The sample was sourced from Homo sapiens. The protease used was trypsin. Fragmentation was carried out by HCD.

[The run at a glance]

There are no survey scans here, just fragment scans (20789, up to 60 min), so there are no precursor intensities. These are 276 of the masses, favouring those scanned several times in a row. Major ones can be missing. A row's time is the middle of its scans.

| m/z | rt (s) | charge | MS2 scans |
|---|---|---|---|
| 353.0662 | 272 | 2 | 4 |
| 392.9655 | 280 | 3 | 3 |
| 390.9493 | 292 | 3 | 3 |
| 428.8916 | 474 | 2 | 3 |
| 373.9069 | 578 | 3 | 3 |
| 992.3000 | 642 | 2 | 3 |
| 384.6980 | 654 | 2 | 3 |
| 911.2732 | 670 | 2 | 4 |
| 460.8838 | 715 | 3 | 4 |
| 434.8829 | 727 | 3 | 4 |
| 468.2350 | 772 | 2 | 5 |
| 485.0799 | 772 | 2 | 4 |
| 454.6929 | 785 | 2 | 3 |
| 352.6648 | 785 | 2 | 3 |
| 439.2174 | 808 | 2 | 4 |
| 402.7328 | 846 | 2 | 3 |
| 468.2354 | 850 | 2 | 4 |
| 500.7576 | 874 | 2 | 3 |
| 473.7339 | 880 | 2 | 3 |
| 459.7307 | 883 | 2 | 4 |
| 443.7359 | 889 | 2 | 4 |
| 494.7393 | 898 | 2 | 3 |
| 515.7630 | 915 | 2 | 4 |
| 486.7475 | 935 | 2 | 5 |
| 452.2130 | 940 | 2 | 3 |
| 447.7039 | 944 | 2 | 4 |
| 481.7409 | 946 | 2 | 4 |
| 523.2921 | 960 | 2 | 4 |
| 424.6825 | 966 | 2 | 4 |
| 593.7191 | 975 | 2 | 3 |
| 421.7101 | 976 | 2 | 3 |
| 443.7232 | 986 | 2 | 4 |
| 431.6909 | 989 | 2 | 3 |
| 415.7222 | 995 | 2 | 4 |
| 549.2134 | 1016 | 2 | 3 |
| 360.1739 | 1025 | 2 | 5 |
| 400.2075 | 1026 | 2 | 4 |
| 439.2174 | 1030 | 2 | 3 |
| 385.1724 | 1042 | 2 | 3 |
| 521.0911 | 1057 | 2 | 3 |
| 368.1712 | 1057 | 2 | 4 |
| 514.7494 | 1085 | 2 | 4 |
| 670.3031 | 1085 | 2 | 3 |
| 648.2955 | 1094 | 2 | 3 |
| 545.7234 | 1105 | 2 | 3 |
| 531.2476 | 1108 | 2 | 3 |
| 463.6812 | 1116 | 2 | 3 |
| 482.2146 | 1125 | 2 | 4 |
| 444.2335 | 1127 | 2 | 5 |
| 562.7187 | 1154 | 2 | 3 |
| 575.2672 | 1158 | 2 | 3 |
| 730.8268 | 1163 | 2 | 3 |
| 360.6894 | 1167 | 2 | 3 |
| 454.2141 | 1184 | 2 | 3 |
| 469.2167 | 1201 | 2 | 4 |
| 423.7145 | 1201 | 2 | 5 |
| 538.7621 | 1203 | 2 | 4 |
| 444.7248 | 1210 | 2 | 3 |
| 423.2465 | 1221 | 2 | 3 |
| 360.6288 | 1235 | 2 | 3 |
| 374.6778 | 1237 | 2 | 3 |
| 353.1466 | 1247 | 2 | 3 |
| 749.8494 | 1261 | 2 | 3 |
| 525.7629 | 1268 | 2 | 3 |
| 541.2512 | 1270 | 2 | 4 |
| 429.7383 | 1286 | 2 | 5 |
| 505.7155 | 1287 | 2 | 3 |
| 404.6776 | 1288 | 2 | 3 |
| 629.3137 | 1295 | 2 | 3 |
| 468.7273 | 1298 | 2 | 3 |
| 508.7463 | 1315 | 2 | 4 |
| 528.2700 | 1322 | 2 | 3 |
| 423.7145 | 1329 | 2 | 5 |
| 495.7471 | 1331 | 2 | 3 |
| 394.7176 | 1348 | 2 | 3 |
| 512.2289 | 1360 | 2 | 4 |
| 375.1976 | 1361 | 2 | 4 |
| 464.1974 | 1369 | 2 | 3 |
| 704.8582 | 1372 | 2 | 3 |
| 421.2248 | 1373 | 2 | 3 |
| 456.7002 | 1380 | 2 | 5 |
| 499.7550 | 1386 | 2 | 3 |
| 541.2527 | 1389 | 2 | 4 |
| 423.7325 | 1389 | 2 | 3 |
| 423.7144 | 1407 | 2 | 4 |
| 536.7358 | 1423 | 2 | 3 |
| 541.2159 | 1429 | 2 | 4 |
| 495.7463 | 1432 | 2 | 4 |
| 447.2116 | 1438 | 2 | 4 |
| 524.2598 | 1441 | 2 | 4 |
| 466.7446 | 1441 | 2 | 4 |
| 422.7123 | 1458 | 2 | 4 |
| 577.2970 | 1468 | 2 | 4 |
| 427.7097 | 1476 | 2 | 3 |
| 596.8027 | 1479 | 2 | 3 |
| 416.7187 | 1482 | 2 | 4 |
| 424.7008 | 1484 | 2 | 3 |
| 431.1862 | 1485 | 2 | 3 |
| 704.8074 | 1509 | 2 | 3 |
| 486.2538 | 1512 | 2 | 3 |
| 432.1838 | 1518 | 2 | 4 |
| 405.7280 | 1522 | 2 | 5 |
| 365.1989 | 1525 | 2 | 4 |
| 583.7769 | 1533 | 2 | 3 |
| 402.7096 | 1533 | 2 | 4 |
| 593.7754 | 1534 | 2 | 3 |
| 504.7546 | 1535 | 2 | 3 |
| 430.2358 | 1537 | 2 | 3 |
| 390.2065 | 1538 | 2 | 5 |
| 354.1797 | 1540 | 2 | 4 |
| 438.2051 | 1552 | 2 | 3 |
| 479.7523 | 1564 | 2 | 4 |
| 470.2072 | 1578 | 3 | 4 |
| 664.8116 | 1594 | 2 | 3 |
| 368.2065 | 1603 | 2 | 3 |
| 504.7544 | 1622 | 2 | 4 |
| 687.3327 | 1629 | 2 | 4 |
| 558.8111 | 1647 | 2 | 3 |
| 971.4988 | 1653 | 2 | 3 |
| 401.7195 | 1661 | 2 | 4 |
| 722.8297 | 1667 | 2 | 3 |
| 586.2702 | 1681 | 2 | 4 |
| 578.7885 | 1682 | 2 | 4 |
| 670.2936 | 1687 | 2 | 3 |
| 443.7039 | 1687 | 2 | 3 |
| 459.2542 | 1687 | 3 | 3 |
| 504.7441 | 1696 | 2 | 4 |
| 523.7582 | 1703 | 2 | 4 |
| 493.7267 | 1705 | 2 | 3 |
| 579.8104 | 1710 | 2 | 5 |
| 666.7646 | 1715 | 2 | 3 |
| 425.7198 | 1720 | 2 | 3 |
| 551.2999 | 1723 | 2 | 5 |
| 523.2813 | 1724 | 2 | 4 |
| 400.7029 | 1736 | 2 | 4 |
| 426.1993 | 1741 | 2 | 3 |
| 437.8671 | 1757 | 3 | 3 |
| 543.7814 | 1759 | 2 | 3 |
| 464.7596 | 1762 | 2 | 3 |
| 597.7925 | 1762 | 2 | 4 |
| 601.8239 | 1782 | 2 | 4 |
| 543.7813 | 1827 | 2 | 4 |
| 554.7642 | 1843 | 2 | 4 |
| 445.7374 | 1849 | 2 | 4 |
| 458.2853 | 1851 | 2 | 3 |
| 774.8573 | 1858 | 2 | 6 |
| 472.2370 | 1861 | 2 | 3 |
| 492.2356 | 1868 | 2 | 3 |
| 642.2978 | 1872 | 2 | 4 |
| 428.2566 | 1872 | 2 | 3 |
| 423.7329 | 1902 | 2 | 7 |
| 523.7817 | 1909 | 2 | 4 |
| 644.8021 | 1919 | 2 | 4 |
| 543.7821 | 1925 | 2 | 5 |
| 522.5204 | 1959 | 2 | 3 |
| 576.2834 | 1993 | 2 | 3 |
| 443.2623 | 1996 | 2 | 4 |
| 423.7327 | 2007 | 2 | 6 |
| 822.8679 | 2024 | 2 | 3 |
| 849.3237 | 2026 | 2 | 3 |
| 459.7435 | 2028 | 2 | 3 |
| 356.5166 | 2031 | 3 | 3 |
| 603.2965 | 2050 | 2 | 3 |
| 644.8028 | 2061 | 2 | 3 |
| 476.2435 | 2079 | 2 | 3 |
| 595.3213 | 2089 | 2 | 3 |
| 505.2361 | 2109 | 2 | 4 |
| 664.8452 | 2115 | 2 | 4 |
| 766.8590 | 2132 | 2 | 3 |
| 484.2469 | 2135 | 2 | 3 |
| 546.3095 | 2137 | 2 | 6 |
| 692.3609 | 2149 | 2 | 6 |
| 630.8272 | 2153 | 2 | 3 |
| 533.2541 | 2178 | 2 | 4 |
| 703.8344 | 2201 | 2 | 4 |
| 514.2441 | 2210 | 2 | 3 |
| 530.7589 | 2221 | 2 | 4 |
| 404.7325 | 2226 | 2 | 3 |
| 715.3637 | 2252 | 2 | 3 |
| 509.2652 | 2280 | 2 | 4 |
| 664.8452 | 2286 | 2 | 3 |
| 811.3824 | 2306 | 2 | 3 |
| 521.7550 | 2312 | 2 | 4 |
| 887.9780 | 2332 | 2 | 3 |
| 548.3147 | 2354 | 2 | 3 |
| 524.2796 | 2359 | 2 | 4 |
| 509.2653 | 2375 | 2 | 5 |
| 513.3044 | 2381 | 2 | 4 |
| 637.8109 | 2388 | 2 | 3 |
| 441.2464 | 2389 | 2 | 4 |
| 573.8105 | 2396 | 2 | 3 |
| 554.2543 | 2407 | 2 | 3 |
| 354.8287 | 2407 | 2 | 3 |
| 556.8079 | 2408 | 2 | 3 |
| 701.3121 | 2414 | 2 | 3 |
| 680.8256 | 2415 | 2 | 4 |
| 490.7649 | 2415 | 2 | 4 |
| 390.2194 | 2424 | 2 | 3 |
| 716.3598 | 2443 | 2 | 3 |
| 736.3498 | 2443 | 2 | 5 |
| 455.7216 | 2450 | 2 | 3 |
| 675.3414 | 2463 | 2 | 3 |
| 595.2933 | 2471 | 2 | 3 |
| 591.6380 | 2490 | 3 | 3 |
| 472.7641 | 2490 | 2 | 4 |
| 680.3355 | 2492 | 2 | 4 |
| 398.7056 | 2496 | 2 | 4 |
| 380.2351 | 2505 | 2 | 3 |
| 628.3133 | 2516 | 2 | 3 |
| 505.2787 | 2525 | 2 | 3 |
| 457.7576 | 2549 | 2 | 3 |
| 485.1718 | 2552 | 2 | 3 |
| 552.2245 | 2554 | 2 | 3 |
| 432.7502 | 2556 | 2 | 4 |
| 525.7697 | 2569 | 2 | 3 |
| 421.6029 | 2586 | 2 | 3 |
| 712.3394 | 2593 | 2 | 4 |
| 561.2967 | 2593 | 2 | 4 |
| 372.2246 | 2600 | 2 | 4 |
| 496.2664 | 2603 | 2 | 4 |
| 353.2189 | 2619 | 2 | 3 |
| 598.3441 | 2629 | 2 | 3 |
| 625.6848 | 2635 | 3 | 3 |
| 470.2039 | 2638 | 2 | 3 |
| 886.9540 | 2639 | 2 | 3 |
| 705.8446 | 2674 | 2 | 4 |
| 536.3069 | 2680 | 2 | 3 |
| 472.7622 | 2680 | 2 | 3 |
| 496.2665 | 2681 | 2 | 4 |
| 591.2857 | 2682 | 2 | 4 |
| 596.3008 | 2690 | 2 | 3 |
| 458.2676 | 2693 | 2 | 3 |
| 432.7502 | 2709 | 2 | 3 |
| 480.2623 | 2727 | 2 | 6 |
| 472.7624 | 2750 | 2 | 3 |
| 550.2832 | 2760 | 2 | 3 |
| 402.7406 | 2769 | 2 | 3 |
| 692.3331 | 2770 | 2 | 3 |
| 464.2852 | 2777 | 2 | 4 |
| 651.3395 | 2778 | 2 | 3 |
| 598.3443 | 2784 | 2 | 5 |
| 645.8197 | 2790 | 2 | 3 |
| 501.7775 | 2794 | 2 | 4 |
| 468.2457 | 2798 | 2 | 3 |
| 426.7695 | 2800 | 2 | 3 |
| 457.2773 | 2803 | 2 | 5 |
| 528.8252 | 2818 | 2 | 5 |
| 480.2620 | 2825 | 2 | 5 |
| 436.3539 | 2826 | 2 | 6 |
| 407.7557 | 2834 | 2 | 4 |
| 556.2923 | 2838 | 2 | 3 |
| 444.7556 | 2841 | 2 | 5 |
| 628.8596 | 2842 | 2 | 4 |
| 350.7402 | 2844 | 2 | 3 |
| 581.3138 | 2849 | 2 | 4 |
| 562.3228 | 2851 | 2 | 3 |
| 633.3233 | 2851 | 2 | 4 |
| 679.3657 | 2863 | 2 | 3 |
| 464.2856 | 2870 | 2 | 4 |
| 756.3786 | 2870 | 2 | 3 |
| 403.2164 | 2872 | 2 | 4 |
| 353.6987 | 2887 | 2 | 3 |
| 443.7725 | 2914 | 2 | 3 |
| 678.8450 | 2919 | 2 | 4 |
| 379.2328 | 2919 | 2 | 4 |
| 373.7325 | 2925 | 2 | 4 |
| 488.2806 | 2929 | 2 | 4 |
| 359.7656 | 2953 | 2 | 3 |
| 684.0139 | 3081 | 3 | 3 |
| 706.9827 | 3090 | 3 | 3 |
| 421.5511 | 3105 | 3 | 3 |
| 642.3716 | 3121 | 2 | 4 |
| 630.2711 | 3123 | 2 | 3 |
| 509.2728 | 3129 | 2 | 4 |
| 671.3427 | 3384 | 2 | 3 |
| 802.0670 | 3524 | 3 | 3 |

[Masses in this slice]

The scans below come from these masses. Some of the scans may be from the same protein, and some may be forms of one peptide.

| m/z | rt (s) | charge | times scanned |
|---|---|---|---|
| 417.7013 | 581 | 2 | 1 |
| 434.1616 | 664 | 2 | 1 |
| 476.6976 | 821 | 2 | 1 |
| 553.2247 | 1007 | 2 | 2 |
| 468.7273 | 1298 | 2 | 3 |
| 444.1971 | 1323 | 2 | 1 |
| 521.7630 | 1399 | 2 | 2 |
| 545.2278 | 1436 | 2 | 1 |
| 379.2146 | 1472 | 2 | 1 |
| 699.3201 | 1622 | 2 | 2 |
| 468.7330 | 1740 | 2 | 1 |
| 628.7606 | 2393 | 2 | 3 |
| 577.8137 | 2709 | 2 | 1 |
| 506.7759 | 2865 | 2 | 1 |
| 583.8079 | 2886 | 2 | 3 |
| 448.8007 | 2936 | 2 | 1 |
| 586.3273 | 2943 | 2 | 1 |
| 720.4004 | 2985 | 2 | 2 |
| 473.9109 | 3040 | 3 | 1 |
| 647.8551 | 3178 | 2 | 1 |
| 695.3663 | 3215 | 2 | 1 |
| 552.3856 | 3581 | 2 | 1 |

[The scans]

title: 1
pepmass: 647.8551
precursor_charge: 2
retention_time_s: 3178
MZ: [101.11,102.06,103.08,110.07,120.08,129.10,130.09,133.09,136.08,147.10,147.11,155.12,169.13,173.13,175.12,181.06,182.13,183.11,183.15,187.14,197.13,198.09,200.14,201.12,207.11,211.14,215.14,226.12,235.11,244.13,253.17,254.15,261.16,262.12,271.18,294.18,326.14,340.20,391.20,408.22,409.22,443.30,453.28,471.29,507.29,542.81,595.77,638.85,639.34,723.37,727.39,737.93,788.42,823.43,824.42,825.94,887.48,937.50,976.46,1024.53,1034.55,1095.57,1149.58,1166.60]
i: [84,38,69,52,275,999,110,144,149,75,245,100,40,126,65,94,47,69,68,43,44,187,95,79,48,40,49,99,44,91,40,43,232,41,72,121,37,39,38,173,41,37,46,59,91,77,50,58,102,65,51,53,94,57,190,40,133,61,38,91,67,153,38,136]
Peaks accounted for: y1 +K = 147.11; y2 +N = 261.16; y3 +F = 408.22; y4 +V = 507.29; y6 +SE = 723.37; y7 +T = 824.42; y8 +I = 937.50; y9 +S = 1024.53; y10 +A = 1095.57; y11 +A = 1166.60; b2 +KA = 200.14; b3 +A = 271.18; b5 +SI = 471.29; b8 +TSE = 788.42; b9 +V = 887.48; b10 +F = 1034.55; y1-H2O = 129.10; y1-NH3 = 130.09; y2-NH3 = 244.13; y3-NH3 = 391.20; y11-NH3 = 1149.58; b2-H2O = 182.13; b2-NH3 = 183.11; b3-H2O = 253.17; b3-NH3 = 254.15; b4-H2O = 340.20; b5-H2O = 453.28; a1 = 101.11; a5 = 443.30; prec-H2O^2+ = 638.85; prec-NH3^2+ = 639.34; internal SI-CO = 173.13; internal IT-CO = 187.14; internal IT-H2O = 197.13; internal SI = 201.12; internal IT = 215.14; internal FN = 262.12; imm(E) = 102.06; imm(F) = 120.08
Likeliest peptide: KAASITSEVFNK - 0.99
Source protein: FACT complex subunit SPT16 (SUPT16H, Q9Y5B9)

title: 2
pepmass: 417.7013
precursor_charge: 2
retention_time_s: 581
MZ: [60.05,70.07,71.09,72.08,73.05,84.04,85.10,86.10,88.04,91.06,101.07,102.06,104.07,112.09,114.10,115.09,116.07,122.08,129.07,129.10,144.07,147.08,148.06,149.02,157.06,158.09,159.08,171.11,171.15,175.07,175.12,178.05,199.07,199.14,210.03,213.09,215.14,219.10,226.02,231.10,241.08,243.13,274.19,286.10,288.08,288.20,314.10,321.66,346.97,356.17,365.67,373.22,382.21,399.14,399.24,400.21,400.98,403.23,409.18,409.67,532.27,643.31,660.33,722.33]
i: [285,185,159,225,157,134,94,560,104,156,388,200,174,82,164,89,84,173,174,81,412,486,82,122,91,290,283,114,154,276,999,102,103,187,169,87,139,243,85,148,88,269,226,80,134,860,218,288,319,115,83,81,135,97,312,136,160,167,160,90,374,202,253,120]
Peaks accounted for: y1 +R = 175.12; y2 +V = 274.19; y3 +E = 403.23; y4 +E = 532.27; y5 +Q = 660.33; b2 +SS = 175.07; y1-NH3 = 158.09; y5-NH3 = 643.31; y5-H2O^2+ = 321.66; y6-NH3^2+ = 365.67; b2-H2O = 157.06; b3-NH3 = 286.10; a1 = 60.05; a2 = 147.08; imm(V) = 72.08; imm(E-H2O) = 84.04; imm(Q) = 101.07; imm(E) = 102.06; imm(R-NH3) = 112.09
Likeliest peptide: SSQEEVR - 0.99
Source protein: Heterogeneous nuclear ribonucleoprotein F (HNRNPF, P52597)

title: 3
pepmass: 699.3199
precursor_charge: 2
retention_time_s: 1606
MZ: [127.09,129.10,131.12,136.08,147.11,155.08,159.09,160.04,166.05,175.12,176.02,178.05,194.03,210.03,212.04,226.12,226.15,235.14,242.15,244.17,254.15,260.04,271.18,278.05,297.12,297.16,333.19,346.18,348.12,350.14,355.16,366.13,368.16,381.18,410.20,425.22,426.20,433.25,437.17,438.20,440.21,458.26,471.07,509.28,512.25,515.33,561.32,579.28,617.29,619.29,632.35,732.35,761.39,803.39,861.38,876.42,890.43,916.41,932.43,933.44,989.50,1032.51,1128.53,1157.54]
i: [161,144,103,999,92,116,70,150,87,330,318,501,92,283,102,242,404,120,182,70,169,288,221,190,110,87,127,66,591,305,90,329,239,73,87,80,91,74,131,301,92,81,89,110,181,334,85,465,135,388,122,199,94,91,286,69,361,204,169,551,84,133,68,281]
Peaks accounted for: y1 +M[+15.9949] = 166.05; y3 +PS = 350.14; y4 +S = 437.17; y8 = 861.38; b4 = 381.18; b5 +G = 438.20; b7-NH3 = 617.29; b12-NH3 = 1128.53; a2 = 155.08; a5 = 410.20
Likeliest peptide: [-17.0265]-QATPGVPAQQSPSM[+15.9949] - 0.90
Source protein: Lysine-specific histone demethylase 1A (KDM1A, O60341)
Probable co-eluting peptide: LQPQEAPETETR [z=2] - y1 = 175.12; b2 = 242.15; y6 = 732.35; y7 = 803.39; y8 = 932.43; y10 = 1157.54

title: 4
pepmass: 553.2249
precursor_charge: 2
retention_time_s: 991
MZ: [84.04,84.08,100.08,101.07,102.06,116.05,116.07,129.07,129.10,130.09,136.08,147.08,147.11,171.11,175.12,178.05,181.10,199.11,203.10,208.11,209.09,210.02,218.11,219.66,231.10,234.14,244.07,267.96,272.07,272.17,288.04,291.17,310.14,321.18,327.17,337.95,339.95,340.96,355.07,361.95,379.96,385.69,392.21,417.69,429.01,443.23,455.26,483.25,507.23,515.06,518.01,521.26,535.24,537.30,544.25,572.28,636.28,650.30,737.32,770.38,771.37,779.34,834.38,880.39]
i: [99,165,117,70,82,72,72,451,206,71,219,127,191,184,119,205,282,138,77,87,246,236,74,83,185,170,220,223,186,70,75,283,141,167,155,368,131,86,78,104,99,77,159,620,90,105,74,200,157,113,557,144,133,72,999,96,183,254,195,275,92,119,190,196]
Peaks accounted for: y1 +R = 175.12; y4 +NM[+15.9949]A = 507.23; y5 +E = 636.28; y6 +T = 737.32; y7 +P = 834.38; y7^2+ = 417.69; b2 +[-17.0265]-QC[+57.0215] = 272.07; y4-CH4SO = 443.23; y5-CH4SO = 572.28; y7-CH4SO = 770.38; y7-CH4SO^2+ = 385.69; a1 = 84.04; a2 = 244.07; imm(Q) = 101.07; imm(E) = 102.06
Likeliest peptide: [-17.0265]-QC[+57.0215]PTENM[+15.9949]AR - 0.99
Source protein: U4/U6 small nuclear ribonucleoprotein Prp3 (PRPF3, O43395)
Probable co-eluting peptide: QPTEEEASSK [z=2] - y1 = 147.11; y2 = 234.14; y3 = 321.18; b3 = 327.17; y4 = 392.21; y5 = 521.26; y6 = 650.30; y7 = 779.34; y8 = 880.39

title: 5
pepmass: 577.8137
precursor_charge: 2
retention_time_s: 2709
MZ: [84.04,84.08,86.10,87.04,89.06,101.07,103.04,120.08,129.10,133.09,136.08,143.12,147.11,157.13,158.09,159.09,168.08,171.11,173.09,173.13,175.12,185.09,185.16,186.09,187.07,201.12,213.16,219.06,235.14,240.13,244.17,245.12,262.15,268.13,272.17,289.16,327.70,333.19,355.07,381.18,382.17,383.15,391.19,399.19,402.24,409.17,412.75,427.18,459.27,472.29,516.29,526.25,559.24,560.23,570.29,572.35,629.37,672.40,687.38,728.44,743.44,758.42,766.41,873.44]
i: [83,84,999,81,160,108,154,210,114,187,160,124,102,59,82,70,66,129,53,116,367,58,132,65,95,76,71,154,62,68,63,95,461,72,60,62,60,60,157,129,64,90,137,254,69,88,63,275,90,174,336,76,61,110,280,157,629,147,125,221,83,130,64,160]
Peaks accounted for: y1 +R = 175.12; y2 +N = 289.16; y3 +L = 402.24; y4 +N = 516.29; y5 +I = 629.37; y6 +V = 728.44; b4 = 427.18; b5 +V = 526.25; y1-NH3 = 158.09; y7-NH3^2+ = 412.75; b4-H2O = 409.17; a1 = 84.04; a4 = 399.19; imm(L/I) = 86.10; imm(Q) = 101.07
Likeliest peptide: [-17.0265]-QDSLVINLNR - 0.99
Source protein: FACT complex subunit SPT16 (SUPT16H, Q9Y5B9)

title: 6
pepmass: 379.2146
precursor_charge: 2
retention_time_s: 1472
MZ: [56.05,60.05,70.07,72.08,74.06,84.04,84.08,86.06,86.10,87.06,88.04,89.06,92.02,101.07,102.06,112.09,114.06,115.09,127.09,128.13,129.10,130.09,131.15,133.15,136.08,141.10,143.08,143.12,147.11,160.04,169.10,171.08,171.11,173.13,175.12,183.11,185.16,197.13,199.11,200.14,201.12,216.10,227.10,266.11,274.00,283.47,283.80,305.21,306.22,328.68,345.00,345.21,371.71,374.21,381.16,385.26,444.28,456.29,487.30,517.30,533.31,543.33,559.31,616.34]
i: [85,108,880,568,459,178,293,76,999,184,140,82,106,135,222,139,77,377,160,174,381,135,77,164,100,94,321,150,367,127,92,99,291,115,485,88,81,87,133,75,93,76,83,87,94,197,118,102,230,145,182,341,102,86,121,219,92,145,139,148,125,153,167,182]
Peaks accounted for: y1 +R = 175.12; y3 +PL = 385.26; y4 +A = 456.29; y5 +S = 543.33; b1 +[+42.0106]-A = 114.06; a1 = 86.06; imm(S) = 60.05; imm(P) = 70.07; imm(T) = 74.06; imm(L/I) = 86.10; imm(R-NH3) = 112.09
Likeliest peptide: [+42.0106]-ATSAPLR - 0.90; or SIDGPIR - 0.05
Source protein: Tripartite motif-containing protein 26 (TRIM26, Q12899) (or a close relative)

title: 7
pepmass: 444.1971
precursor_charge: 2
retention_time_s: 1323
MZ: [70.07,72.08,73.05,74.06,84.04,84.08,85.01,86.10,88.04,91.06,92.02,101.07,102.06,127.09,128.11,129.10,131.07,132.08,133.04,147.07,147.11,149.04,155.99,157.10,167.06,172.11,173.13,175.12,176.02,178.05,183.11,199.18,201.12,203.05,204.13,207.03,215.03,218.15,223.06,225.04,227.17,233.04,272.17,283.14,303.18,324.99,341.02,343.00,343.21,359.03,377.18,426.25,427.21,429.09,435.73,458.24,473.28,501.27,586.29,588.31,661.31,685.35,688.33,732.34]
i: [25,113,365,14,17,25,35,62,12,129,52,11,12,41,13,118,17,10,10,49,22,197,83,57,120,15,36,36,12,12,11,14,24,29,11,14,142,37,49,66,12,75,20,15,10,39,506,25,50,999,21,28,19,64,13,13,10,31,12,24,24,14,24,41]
Peaks accounted for: y1 +R = 175.12; y2 +P = 272.17; y4 +PG = 426.25; y6 +VC[+57.0215] = 685.35; b1 +[+42.0106]-C[+57.0215] = 203.05; imm(P) = 70.07; imm(V) = 72.08; imm(C(cam)) = 133.04
Likeliest peptide: [+42.0106]-C[+57.0215]VC[+57.0215]PGPR - 0.90
Source protein: Isoform 2 of [Pyruvate dehydrogenase [acetyl-transferring]]-phosphatase 1, mitochondrial (PDP1, Q9P0J1-2)

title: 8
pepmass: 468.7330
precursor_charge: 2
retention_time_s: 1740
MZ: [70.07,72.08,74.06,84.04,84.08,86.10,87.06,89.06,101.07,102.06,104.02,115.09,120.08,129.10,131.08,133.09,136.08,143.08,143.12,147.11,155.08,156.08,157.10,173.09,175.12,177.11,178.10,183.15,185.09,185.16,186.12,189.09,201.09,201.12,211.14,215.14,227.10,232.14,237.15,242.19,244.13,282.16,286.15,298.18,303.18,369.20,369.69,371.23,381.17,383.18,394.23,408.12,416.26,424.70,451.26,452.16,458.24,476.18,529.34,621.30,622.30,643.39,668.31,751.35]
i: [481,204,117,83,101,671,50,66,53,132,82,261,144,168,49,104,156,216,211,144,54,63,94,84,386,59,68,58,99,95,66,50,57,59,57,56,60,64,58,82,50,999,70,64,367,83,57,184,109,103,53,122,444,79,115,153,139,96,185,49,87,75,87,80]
Peaks accounted for: y1 +R = 175.12; y2 +Q = 303.18; y3 +L = 416.26; y4 +L = 529.34; y5 +N = 643.39; b2 +AA = 143.08; b4 +C[+47.9847]N = 408.12; y2-NH3 = 286.15; y7-NH3^2+ = 424.70; a2 = 115.09; imm(Q-NH3) = 84.04; imm(L/I) = 86.10; imm(N) = 87.06; imm(Q) = 101.07
Likeliest peptide: AAC[+47.9847]NLLQR - 0.90
Source protein: ATP-dependent 6-phosphofructokinase, platelet type (PFKP, Q01813)

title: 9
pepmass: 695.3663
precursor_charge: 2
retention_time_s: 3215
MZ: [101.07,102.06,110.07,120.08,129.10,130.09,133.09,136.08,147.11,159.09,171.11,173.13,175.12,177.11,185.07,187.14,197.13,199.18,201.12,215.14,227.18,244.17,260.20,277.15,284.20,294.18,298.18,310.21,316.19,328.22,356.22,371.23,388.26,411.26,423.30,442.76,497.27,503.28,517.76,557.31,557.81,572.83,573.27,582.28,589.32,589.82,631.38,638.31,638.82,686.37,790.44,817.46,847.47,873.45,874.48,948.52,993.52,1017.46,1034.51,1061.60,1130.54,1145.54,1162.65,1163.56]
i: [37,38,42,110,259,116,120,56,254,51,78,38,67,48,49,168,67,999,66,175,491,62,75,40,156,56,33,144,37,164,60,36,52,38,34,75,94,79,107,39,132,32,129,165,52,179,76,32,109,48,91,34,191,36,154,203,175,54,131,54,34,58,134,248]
Peaks accounted for: y1 +K = 147.11; y2 +L = 260.20; y3 +Q = 388.26; y4 +D = 503.28; y5 +K = 631.38; y5^2+ = 316.19; y6 +W = 817.46; y7 +G = 874.48; y8 +C[+57.0215] = 1034.51; y8^2+ = 517.76; y9 +E = 1163.56; y9^2+ = 582.28; y10^2+ +I = 638.82; b2 +LI = 227.18; b3 +E = 356.22; b5 +C[+57.0215]G = 573.27; b9 = 1130.54; y1-H2O = 129.10; y1-NH3 = 130.09; y3-NH3 = 371.23; y9-H2O = 1145.54; a2 = 199.18; a3 = 328.22; prec-H2O^2+ = 686.37; imm(Q) = 101.07; imm(E) = 102.06; imm(W) = 159.09
Likeliest peptide: LIEC[+57.0215]GWKDQLK - 0.99
Source protein: Transcription and mRNA export factor ENY2 (ENY2, Q9NPA8)
Probable co-eluting peptide: IITLTGPTNAIFK [z=2] - y2 = 294.18; y7 = 790.44; y8 = 847.47; y9 = 948.52; y10 = 1061.60; y11 = 1162.65

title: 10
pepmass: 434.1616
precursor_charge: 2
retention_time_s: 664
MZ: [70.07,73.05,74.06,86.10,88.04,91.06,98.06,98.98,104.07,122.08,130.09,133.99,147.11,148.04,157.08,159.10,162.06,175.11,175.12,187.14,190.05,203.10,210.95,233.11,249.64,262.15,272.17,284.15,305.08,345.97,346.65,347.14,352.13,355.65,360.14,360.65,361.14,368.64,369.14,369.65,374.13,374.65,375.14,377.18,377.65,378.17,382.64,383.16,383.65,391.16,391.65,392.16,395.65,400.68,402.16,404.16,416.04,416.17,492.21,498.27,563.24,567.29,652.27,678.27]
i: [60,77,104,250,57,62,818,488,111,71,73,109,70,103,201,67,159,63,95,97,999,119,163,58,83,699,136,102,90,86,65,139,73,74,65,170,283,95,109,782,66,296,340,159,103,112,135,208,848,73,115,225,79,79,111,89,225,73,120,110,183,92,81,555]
Peaks accounted for: y2 +SR = 262.15; y3 +D = 377.18; y4 +D = 492.21; y5 +A = 563.24; y6 +D = 678.27; b1 +[+42.0106]-M[+15.9949] = 190.05; b2 +D = 305.08; a1 = 162.06; prec-CH4SO^2+ = 402.16; imm(D) = 88.04
Likeliest peptide: [+42.0106]-M[+15.9949]DADDSR - 0.99
Source protein: ATP-dependent 6-phosphofructokinase, platelet type (PFKP, Q01813)

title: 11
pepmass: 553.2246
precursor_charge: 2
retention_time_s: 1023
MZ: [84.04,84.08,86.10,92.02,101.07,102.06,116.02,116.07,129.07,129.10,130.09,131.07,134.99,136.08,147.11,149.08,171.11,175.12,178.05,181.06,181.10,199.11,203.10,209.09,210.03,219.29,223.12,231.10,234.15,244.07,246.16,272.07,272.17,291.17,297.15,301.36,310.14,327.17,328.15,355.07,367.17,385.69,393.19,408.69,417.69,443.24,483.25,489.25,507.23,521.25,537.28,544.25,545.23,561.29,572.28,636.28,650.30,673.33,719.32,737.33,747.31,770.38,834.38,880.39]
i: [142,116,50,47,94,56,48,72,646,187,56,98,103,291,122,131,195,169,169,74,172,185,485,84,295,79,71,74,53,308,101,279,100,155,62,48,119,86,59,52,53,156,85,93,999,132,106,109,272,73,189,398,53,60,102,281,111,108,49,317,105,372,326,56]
The same precursor as scan 4. The peaks in common include scan 4's b2, y1, y4, y5, y6, y7 and y7^2+.
Peaks accounted for: y1 +R = 175.12; y2 +A = 246.16; y3 +M[+15.9949] = 393.19; y4 +N = 507.23; y5 +E = 636.28; y6 +T = 737.33; y7 +P = 834.38; y7^2+ = 417.69; b2 +[-17.0265]-QC[+57.0215] = 272.07; y4-CH4SO = 443.24; y5-CH4SO = 572.28; y6-CH4SO = 673.33; y6-H2O = 719.32; y7-CH4SO = 770.38; y7-CH4SO^2+ = 385.69; y7-H2O^2+ = 408.69; a1 = 84.04; a2 = 244.07; internal PTE-H2O = 310.14; internal PTE = 328.15; imm(Q) = 101.07; imm(E) = 102.06
Likeliest peptide: [-17.0265]-QC[+57.0215]PTENM[+15.9949]AR - 0.99
Source protein: U4/U6 small nuclear ribonucleoprotein Prp3 (PRPF3, O43395)
Probable co-eluting peptide: QPTEEEASSK [z=2] - y1 = 147.11; b3 = 327.17; y5 = 521.25; y6 = 650.30; y8 = 880.39

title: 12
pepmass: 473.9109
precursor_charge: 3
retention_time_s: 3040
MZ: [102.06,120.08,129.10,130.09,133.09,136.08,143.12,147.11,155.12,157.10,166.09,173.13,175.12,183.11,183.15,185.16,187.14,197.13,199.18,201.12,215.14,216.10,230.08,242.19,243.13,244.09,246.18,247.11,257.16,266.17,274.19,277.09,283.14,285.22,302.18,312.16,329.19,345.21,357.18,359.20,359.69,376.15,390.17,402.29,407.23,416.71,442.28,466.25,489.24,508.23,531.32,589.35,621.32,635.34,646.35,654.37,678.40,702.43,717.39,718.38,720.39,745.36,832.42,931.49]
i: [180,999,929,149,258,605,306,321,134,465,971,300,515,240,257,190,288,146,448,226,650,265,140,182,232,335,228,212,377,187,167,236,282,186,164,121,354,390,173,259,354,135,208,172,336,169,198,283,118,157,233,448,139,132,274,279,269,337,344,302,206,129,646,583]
Peaks accounted for: y1 +R = 175.12; y2 +V = 274.19; y3 +K = 402.29; y4 +E = 531.32; y4^2+ = 266.17; y5 +D = 646.35; y6 +A = 717.39; y6^2+ = 359.20; y7 +D = 832.42; y7^2+ = 416.71; y8 +V = 931.49; y8^2+ = 466.25; b2 +VM[+15.9949] = 247.11; b3 +E = 376.15; b4 +I = 489.24; y2-NH3 = 257.16; b2-CH4SO = 183.11; internal M[+15.9949]EI = 390.17; imm(E) = 102.06
Likeliest peptide: VM[+15.9949]EIVDADEKVR - 0.99
Source protein: FACT complex subunit SPT16 (SUPT16H, Q9Y5B9)

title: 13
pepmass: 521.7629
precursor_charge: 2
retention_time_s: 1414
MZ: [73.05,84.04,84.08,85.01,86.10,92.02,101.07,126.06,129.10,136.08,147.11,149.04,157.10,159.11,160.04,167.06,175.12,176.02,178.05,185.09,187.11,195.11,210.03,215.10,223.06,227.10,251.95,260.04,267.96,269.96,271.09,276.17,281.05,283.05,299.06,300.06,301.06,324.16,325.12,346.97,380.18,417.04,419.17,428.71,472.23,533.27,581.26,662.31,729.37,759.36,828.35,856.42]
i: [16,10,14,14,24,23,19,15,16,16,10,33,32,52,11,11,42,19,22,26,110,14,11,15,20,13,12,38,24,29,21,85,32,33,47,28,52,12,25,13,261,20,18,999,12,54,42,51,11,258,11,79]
Peaks accounted for: y1 +R = 175.12; y2 +T = 276.17; y5 +GAE = 533.27; y6 +E = 662.31; y7 +P = 759.36; y7^2+ = 380.18; y8 +P = 856.42; y8^2+ = 428.71; y9^2+ +S = 472.23; b2 +VS = 187.11; a2 = 159.11; internal SP-CO = 157.10; internal SP = 185.09; internal PP = 195.11; internal PE = 227.10; internal PPE = 324.16; internal PPEGAE = 581.26; imm(E-H2O) = 84.04
Likeliest peptide: VSPPEGAETR - 0.99
Source protein: SURP and G-patch domain-containing protein 1 (SUGP1, Q8IWZ8)

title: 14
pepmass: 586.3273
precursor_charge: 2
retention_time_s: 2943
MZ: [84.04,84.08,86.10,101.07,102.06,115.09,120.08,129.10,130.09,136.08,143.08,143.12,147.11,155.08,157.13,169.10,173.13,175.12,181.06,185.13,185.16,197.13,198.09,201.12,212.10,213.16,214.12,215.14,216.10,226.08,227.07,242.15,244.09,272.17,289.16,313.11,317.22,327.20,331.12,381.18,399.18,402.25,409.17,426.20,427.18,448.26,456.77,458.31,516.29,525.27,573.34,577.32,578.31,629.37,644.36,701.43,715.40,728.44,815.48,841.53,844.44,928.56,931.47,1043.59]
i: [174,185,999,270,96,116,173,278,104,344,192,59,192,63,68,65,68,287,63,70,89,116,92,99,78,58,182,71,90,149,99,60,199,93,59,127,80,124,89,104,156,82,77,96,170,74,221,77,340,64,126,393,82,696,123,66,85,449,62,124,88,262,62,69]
Compared with scan 5, the neutral mass is about 17.03 Da heavier. The peaks in common include scan 5's y1, y2, y3, y4, y5 and y6.
Peaks accounted for: y1 +R = 175.12; y2 +N = 289.16; y3 +L = 402.25; y4 +N = 516.29; y5 +I = 629.37; y6 +V = 728.44; y7 +L = 841.53; y8 +S = 928.56; y9 +D = 1043.59; b2 +QD = 244.09; b3 +S = 331.12; b2-H2O = 226.08; b2-NH3 = 227.07; b3-H2O = 313.11; b4-H2O = 426.20; b4-NH3 = 427.18; b5-H2O = 525.27; a1 = 101.07; a2 = 216.10; prec-H2O^2+ = 577.32; internal SL-CO = 173.13; internal LV-CO = 185.16; internal SL = 201.12; internal LV = 213.16; internal VIN = 327.20; imm(Q-NH3) = 84.04; imm(L/I) = 86.10
Likeliest peptide: QDSLVINLNR - 0.99
Source protein: FACT complex subunit SPT16 (SUPT16H, Q9Y5B9)

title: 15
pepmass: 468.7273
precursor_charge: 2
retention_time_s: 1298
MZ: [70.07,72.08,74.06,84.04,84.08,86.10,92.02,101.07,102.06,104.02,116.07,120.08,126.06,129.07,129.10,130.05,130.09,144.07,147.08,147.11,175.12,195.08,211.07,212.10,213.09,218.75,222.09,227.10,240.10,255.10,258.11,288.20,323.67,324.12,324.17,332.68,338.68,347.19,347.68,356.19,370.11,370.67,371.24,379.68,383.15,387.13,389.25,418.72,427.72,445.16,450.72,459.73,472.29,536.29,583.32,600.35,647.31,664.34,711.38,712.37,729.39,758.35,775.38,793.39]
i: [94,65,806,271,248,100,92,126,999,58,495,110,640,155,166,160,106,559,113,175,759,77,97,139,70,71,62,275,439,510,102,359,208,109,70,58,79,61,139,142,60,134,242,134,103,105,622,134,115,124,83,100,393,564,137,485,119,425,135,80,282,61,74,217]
Peaks accounted for: y1 +R = 175.12; y2 +L = 288.20; y3 +T = 389.25; y4 +M[+15.9949] = 536.29; y5 +Q = 664.34; y5^2+ = 332.68; y6 +E = 793.39; b1 +[+42.0106]-T = 144.07; y3-H2O = 371.24; y4-CH4SO = 472.29; y5-CH4SO = 600.35; y5-NH3 = 647.31; y5-H2O^2+ = 323.67; y6-CH4SO = 729.39; y6-H2O = 775.38; b2-H2O = 255.10; b3-H2O = 383.15; a1 = 116.07; prec-H2O^2+ = 459.73; imm(T) = 74.06; imm(E-H2O) = 84.04; imm(L/I) = 86.10; imm(Q) = 101.07; imm(E) = 102.06
Likeliest peptide: [+42.0106]-TEQM[+15.9949]TLR - 0.99
Source protein: Small ribosomal subunit protein RACK1 (RACK1, P63244)

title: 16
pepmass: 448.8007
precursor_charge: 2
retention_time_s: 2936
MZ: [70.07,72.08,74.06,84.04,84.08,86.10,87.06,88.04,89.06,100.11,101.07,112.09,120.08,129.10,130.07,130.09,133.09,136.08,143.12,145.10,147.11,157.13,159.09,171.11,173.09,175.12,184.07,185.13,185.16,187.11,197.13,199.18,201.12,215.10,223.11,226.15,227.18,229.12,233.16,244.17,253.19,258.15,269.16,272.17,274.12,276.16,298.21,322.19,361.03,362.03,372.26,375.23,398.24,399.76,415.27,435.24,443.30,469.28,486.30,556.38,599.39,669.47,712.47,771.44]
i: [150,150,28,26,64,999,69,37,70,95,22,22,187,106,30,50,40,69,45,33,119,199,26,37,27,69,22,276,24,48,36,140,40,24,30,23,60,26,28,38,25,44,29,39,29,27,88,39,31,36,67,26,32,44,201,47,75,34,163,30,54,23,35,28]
Peaks accounted for: y1 +K = 147.11; y3 +PK[+43.0058] = 415.27; y4 +A = 486.30; y5 +I = 599.39; y6 +L = 712.47; b2 +LA = 185.13; b3 +L = 298.21; y1-H2O = 129.10; y1-NH3 = 130.09; y3-NH3 = 398.24; y4-NH3 = 469.28; a2 = 157.13; internal LI-CO = 199.18; internal LI = 227.18; internal PK[+43.0058] = 269.16; imm(P) = 70.07; imm(K-NH3) = 84.08; imm(L/I) = 86.10
Likeliest peptide: LALIAPK[+43.0058]K - 0.90
Source protein: U4/U6 small nuclear ribonucleoprotein Prp3 (PRPF3, O43395)

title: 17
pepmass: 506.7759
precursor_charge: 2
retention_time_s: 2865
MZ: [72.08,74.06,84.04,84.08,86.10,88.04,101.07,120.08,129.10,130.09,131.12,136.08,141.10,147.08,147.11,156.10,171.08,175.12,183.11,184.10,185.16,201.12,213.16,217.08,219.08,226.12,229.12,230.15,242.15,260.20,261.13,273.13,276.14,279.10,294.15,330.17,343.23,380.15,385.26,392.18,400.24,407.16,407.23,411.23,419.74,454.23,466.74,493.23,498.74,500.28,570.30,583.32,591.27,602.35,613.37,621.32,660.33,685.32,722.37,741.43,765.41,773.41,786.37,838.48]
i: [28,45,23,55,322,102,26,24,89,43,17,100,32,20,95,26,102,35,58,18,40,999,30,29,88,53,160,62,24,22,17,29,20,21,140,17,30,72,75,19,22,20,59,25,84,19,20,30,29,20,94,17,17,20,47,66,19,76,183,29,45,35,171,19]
Peaks accounted for: y1 +R = 175.12; y3 +PL = 385.26; y4 +D = 500.28; y5 +L = 613.37; y6 +Q = 741.43; y7 +P = 838.48; y7^2+ = 419.74; y7-NH3^2+ = 411.23; a2 = 147.08; imm(Q-NH3) = 84.04; imm(L/I) = 86.10; imm(D) = 88.04; imm(Q) = 101.07
Likeliest peptide: SSPQLDPLR - 0.99
Source protein: Protein LSM14 homolog A (LSM14A, Q8ND56)

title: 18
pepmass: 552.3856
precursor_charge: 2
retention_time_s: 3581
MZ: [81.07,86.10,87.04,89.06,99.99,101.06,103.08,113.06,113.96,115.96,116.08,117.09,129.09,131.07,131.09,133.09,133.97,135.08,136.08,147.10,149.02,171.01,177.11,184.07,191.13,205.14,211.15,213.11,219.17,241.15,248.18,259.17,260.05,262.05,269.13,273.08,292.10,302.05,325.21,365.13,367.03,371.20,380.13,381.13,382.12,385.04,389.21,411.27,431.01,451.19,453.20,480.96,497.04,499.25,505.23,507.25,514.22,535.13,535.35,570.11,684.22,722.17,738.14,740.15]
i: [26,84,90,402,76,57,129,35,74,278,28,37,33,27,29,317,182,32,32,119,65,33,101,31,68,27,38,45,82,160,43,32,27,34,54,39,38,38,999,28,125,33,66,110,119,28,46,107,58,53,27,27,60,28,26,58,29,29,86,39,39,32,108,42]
Peaks accounted for: no ion series assigned
Likeliest peptide: none found

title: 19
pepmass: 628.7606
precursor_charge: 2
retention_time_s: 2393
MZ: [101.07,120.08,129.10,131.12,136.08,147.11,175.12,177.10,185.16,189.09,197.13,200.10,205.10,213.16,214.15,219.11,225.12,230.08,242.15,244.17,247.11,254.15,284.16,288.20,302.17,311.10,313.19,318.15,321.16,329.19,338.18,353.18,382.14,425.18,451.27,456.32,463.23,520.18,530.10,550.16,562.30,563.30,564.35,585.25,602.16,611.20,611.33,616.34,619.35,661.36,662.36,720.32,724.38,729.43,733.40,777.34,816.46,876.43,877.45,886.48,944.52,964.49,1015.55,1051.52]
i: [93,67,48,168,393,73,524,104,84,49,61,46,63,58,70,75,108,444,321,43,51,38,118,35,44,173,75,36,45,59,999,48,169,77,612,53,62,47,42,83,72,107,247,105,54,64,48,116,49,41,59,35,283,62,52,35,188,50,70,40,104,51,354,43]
Peaks accounted for: y1 +R = 175.12; y2 +Y = 338.18; y3 +L = 451.27; y4 +L = 564.35; y5 +C[+57.0215] = 724.38; b2 +YM[+15.9949] = 311.10; b3 +A = 382.14; y2-NH3 = 321.16; b2-CH4SO = 247.11; b3-CH4SO = 318.15; internal M[+15.9949]AC[+47.9847]C[+57.0215] = 530.10; imm(Y) = 136.08
Likeliest peptide: YM[+15.9949]AC[+47.9847]C[+57.0215]LLYR - 0.90
Source protein: Tubulin alpha-1A chain (TUBA1A, Q71U36) (or a close relative)

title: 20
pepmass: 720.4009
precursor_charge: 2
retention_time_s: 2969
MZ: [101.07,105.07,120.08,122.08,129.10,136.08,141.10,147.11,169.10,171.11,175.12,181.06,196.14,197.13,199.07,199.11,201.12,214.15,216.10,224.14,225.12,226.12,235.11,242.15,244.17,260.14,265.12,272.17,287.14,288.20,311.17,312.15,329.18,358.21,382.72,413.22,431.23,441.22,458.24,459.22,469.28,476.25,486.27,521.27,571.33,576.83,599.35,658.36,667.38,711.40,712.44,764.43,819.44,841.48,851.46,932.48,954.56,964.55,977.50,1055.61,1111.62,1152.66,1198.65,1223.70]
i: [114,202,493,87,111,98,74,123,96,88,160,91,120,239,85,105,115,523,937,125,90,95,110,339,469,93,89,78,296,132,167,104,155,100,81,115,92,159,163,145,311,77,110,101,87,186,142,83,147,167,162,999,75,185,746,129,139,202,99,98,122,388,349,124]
Peaks accounted for: y1 +K = 147.11; y2 +P = 244.17; y4 +PQ = 469.28; y6 +PT = 667.38; y7 +P = 764.43; y7^2+ = 382.72; y8 +S = 851.46; y9 +I = 964.55; y10 +F = 1111.62; y11 +S = 1198.65; b2 +QL = 242.15; b3 +S = 329.18; b4 +F = 476.25; y1-H2O = 129.10; b2-H2O = 224.14; b2-NH3 = 225.12; b3-H2O = 311.17; b3-NH3 = 312.15; b4-H2O = 458.24; b4-NH3 = 459.22; b5-H2O = 571.33; b6-H2O = 658.36; a1 = 101.07; a2 = 214.15; prec-H2O^2+ = 711.40; internal PT-CO = 171.11; internal PT = 199.11; internal LS = 201.12; internal PQ = 226.12; internal SF = 235.11; internal PPTPQ = 521.27; imm(F) = 120.08
Likeliest peptide: QLSFISPPTPQPK - 0.99
Source protein: U4/U6 small nuclear ribonucleoprotein Prp3 (PRPF3, O43395)

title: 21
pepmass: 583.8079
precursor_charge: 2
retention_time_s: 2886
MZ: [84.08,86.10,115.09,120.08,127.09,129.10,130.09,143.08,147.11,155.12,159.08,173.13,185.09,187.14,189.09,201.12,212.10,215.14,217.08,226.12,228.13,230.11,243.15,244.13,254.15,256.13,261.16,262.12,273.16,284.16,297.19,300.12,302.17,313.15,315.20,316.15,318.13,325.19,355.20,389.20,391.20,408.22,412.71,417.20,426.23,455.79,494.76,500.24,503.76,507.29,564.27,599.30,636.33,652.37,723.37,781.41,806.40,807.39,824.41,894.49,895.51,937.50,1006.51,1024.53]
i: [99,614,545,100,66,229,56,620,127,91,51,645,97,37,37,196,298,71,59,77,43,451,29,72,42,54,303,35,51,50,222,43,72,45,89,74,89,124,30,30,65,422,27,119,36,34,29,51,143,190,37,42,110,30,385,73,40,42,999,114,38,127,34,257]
Against scan 1, the neutral mass is about 128.09 Da lighter. The peaks in common include scan 1's y1, y2, y3, y4, y6, y7, y8 and y9. Moved by the same mass: that scan's b3 to 143.08 (b2 here).
Peaks accounted for: y1 +K = 147.11; y2 +N = 261.16; y3 +F = 408.22; y4 +V = 507.29; y5 +E = 636.33; y6 +S = 723.37; y7 +T = 824.41; y7^2+ = 412.71; y8 +I = 937.50; y9 +S = 1024.53; b2 +AA = 143.08; b3 +S = 230.11; y1-H2O = 129.10; y1-NH3 = 130.09; y2-H2O = 243.15; y2-NH3 = 244.13; y3-NH3 = 391.20; y7-H2O = 806.40; y7-NH3 = 807.39; y9-H2O = 1006.51; y9-H2O^2+ = 503.76; b3-H2O = 212.10; b4-H2O = 325.19; b5-H2O = 426.23; a2 = 115.09; internal AS = 159.08; internal SI-CO = 173.13; internal IT-CO = 187.14; internal TS = 189.09; internal SI = 201.12; internal IT = 215.14; internal SE = 217.08; internal FN = 262.12; internal SIT-H2O = 284.16; internal TSE-H2O = 300.12; internal SIT = 302.17; internal SEV = 316.15; internal TSE = 318.13; internal SITS = 389.20; internal TSEV = 417.20; imm(K-NH3) = 84.08; imm(L/I) = 86.10; imm(F) = 120.08
Likeliest peptide: AASITSEVFNK - 0.99
Source protein: FACT complex subunit SPT16 (SUPT16H, Q9Y5B9)

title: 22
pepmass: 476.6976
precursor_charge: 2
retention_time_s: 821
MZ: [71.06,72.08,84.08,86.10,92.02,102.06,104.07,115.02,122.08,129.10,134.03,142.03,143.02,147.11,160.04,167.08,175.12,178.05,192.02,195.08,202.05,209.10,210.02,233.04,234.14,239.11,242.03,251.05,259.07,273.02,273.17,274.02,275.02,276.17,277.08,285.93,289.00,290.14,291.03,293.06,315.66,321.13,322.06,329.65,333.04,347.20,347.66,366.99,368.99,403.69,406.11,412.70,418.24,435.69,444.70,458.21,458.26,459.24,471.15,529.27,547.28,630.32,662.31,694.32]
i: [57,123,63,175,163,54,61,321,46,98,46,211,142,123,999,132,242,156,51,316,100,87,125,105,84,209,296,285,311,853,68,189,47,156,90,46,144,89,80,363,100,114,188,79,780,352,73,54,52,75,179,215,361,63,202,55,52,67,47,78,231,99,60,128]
Peaks accounted for: y1 +R = 175.12; y2 +T = 276.17; y3 +A = 347.20; y4 +A = 418.24; y5 +E = 547.28; y6 +M[+15.9949] = 694.32; y6^2+ = 347.66; b2 +[-17.0265]-QM[+15.9949] = 259.07; b3 +M[+15.9949] = 406.11; y5-H2O = 529.27; y6-CH4SO = 630.32; y6-CH4SO^2+ = 315.66; b2-CH4SO = 195.08; b4-CH4SO = 471.15; prec-CH4SO^2+ = 444.70; imm(E) = 102.06
Likeliest peptide: [-17.0265]-QM[+15.9949]M[+15.9949]EAATR - 0.99
Source protein: U4/U6 small nuclear ribonucleoprotein Prp3 (PRPF3, O43395)

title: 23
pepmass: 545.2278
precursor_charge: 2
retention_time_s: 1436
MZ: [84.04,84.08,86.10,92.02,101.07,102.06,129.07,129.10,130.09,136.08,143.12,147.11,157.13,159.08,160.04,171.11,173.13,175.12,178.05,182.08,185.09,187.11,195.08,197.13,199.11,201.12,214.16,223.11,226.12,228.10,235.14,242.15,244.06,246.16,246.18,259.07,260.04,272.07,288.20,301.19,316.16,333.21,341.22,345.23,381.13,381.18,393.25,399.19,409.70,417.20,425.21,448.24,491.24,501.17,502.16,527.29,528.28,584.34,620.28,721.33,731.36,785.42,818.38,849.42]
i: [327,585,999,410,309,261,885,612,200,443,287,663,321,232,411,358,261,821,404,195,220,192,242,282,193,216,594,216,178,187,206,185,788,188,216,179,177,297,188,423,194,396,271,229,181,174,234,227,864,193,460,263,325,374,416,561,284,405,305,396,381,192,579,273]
Relative to scan 11, this peptide measures about 15.99 Da lighter. The peaks in common include that scan's b2, y1 and y2. Moved by the same mass, divided by the ion's charge: that scan's y4 to 491.24, y5 to 620.28, y6 to 721.33, y7 to 818.38, y7^2+ to 409.70.
Peaks accounted for: y1 +R = 175.12; y2 +A = 246.16; y4 +NM = 491.24; y5 +E = 620.28; y6 +T = 721.33; y7 +P = 818.38; y7^2+ = 409.70; b2 +[-17.0265]-QC[+57.0215] = 272.07; a1 = 84.04; imm(Q) = 101.07; imm(E) = 102.06
Likeliest peptide: [-17.0265]-QC[+57.0215]PTENMAR - 0.99
Source protein: U4/U6 small nuclear ribonucleoprotein Prp3 (PRPF3, O43395)

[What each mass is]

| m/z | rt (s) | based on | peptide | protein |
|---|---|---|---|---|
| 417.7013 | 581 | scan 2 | SSQEEVR | HNRNPF |
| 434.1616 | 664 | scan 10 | [+42.0106]-M[+15.9949]DADDSR | PFKP |
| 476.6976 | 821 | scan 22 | [-17.0265]-QM[+15.9949]M[+15.9949]EAATR | PRPF3 |
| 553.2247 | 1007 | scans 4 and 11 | [-17.0265]-QC[+57.0215]PTENM[+15.9949]AR | PRPF3 |
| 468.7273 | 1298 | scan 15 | [+42.0106]-TEQM[+15.9949]TLR | RACK1 |
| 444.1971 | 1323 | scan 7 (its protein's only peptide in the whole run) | [+42.0106]-C[+57.0215]VC[+57.0215]PGPR | PDP1 (rests on one peptide) |
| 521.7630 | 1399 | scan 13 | VSPPEGAETR | SUGP1 |
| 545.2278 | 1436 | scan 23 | [-17.0265]-QC[+57.0215]PTENMAR | PRPF3 |
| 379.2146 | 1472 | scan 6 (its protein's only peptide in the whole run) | [+42.0106]-ATSAPLR | TRIM26 (or a close relative) (rests on one peptide) |
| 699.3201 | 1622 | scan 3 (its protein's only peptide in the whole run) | [-17.0265]-QATPGVPAQQSPSM[+15.9949] | KDM1A (rests on one peptide) |
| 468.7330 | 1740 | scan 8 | AAC[+47.9847]NLLQR | PFKP |
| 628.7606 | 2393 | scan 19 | YM[+15.9949]AC[+47.9847]C[+57.0215]LLYR | TUBA1A (or a close relative) |
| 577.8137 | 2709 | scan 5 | [-17.0265]-QDSLVINLNR | SUPT16H |
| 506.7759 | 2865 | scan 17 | SSPQLDPLR | LSM14A |
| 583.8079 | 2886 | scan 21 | AASITSEVFNK | SUPT16H |
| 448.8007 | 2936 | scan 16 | LALIAPK[+43.0058]K | PRPF3 |
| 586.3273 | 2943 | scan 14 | QDSLVINLNR | SUPT16H |
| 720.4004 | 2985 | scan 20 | QLSFISPPTPQPK | PRPF3 |
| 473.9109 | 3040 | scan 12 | VM[+15.9949]EIVDADEKVR | SUPT16H |
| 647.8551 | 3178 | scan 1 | KAASITSEVFNK | SUPT16H |
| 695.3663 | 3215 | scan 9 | LIEC[+57.0215]GWKDQLK | ENY2 |
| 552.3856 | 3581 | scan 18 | no label | - |

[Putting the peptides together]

- Scans 1, 5, 12, 14 and 21: 4 peptides of FACT complex subunit SPT16 (SUPT16H, Q9Y5B9). These scans cover residues 185-196, 202-213 and 648-657 of its 1047 residues.
- Scans 4, 11, 16, 20, 22 and 23: 4 peptides of U4/U6 small nuclear ribonucleoprotein Prp3 (PRPF3, O43395). These scans cover residues 144-151, 159-171, 370-377 and 650-658 of its 683 residues.
- Scans 8 and 10: 2 peptides of ATP-dependent 6-phosphofructokinase, platelet type (PFKP, Q01813). These scans cover residues 1-7 and 110-117 of its 784 residues.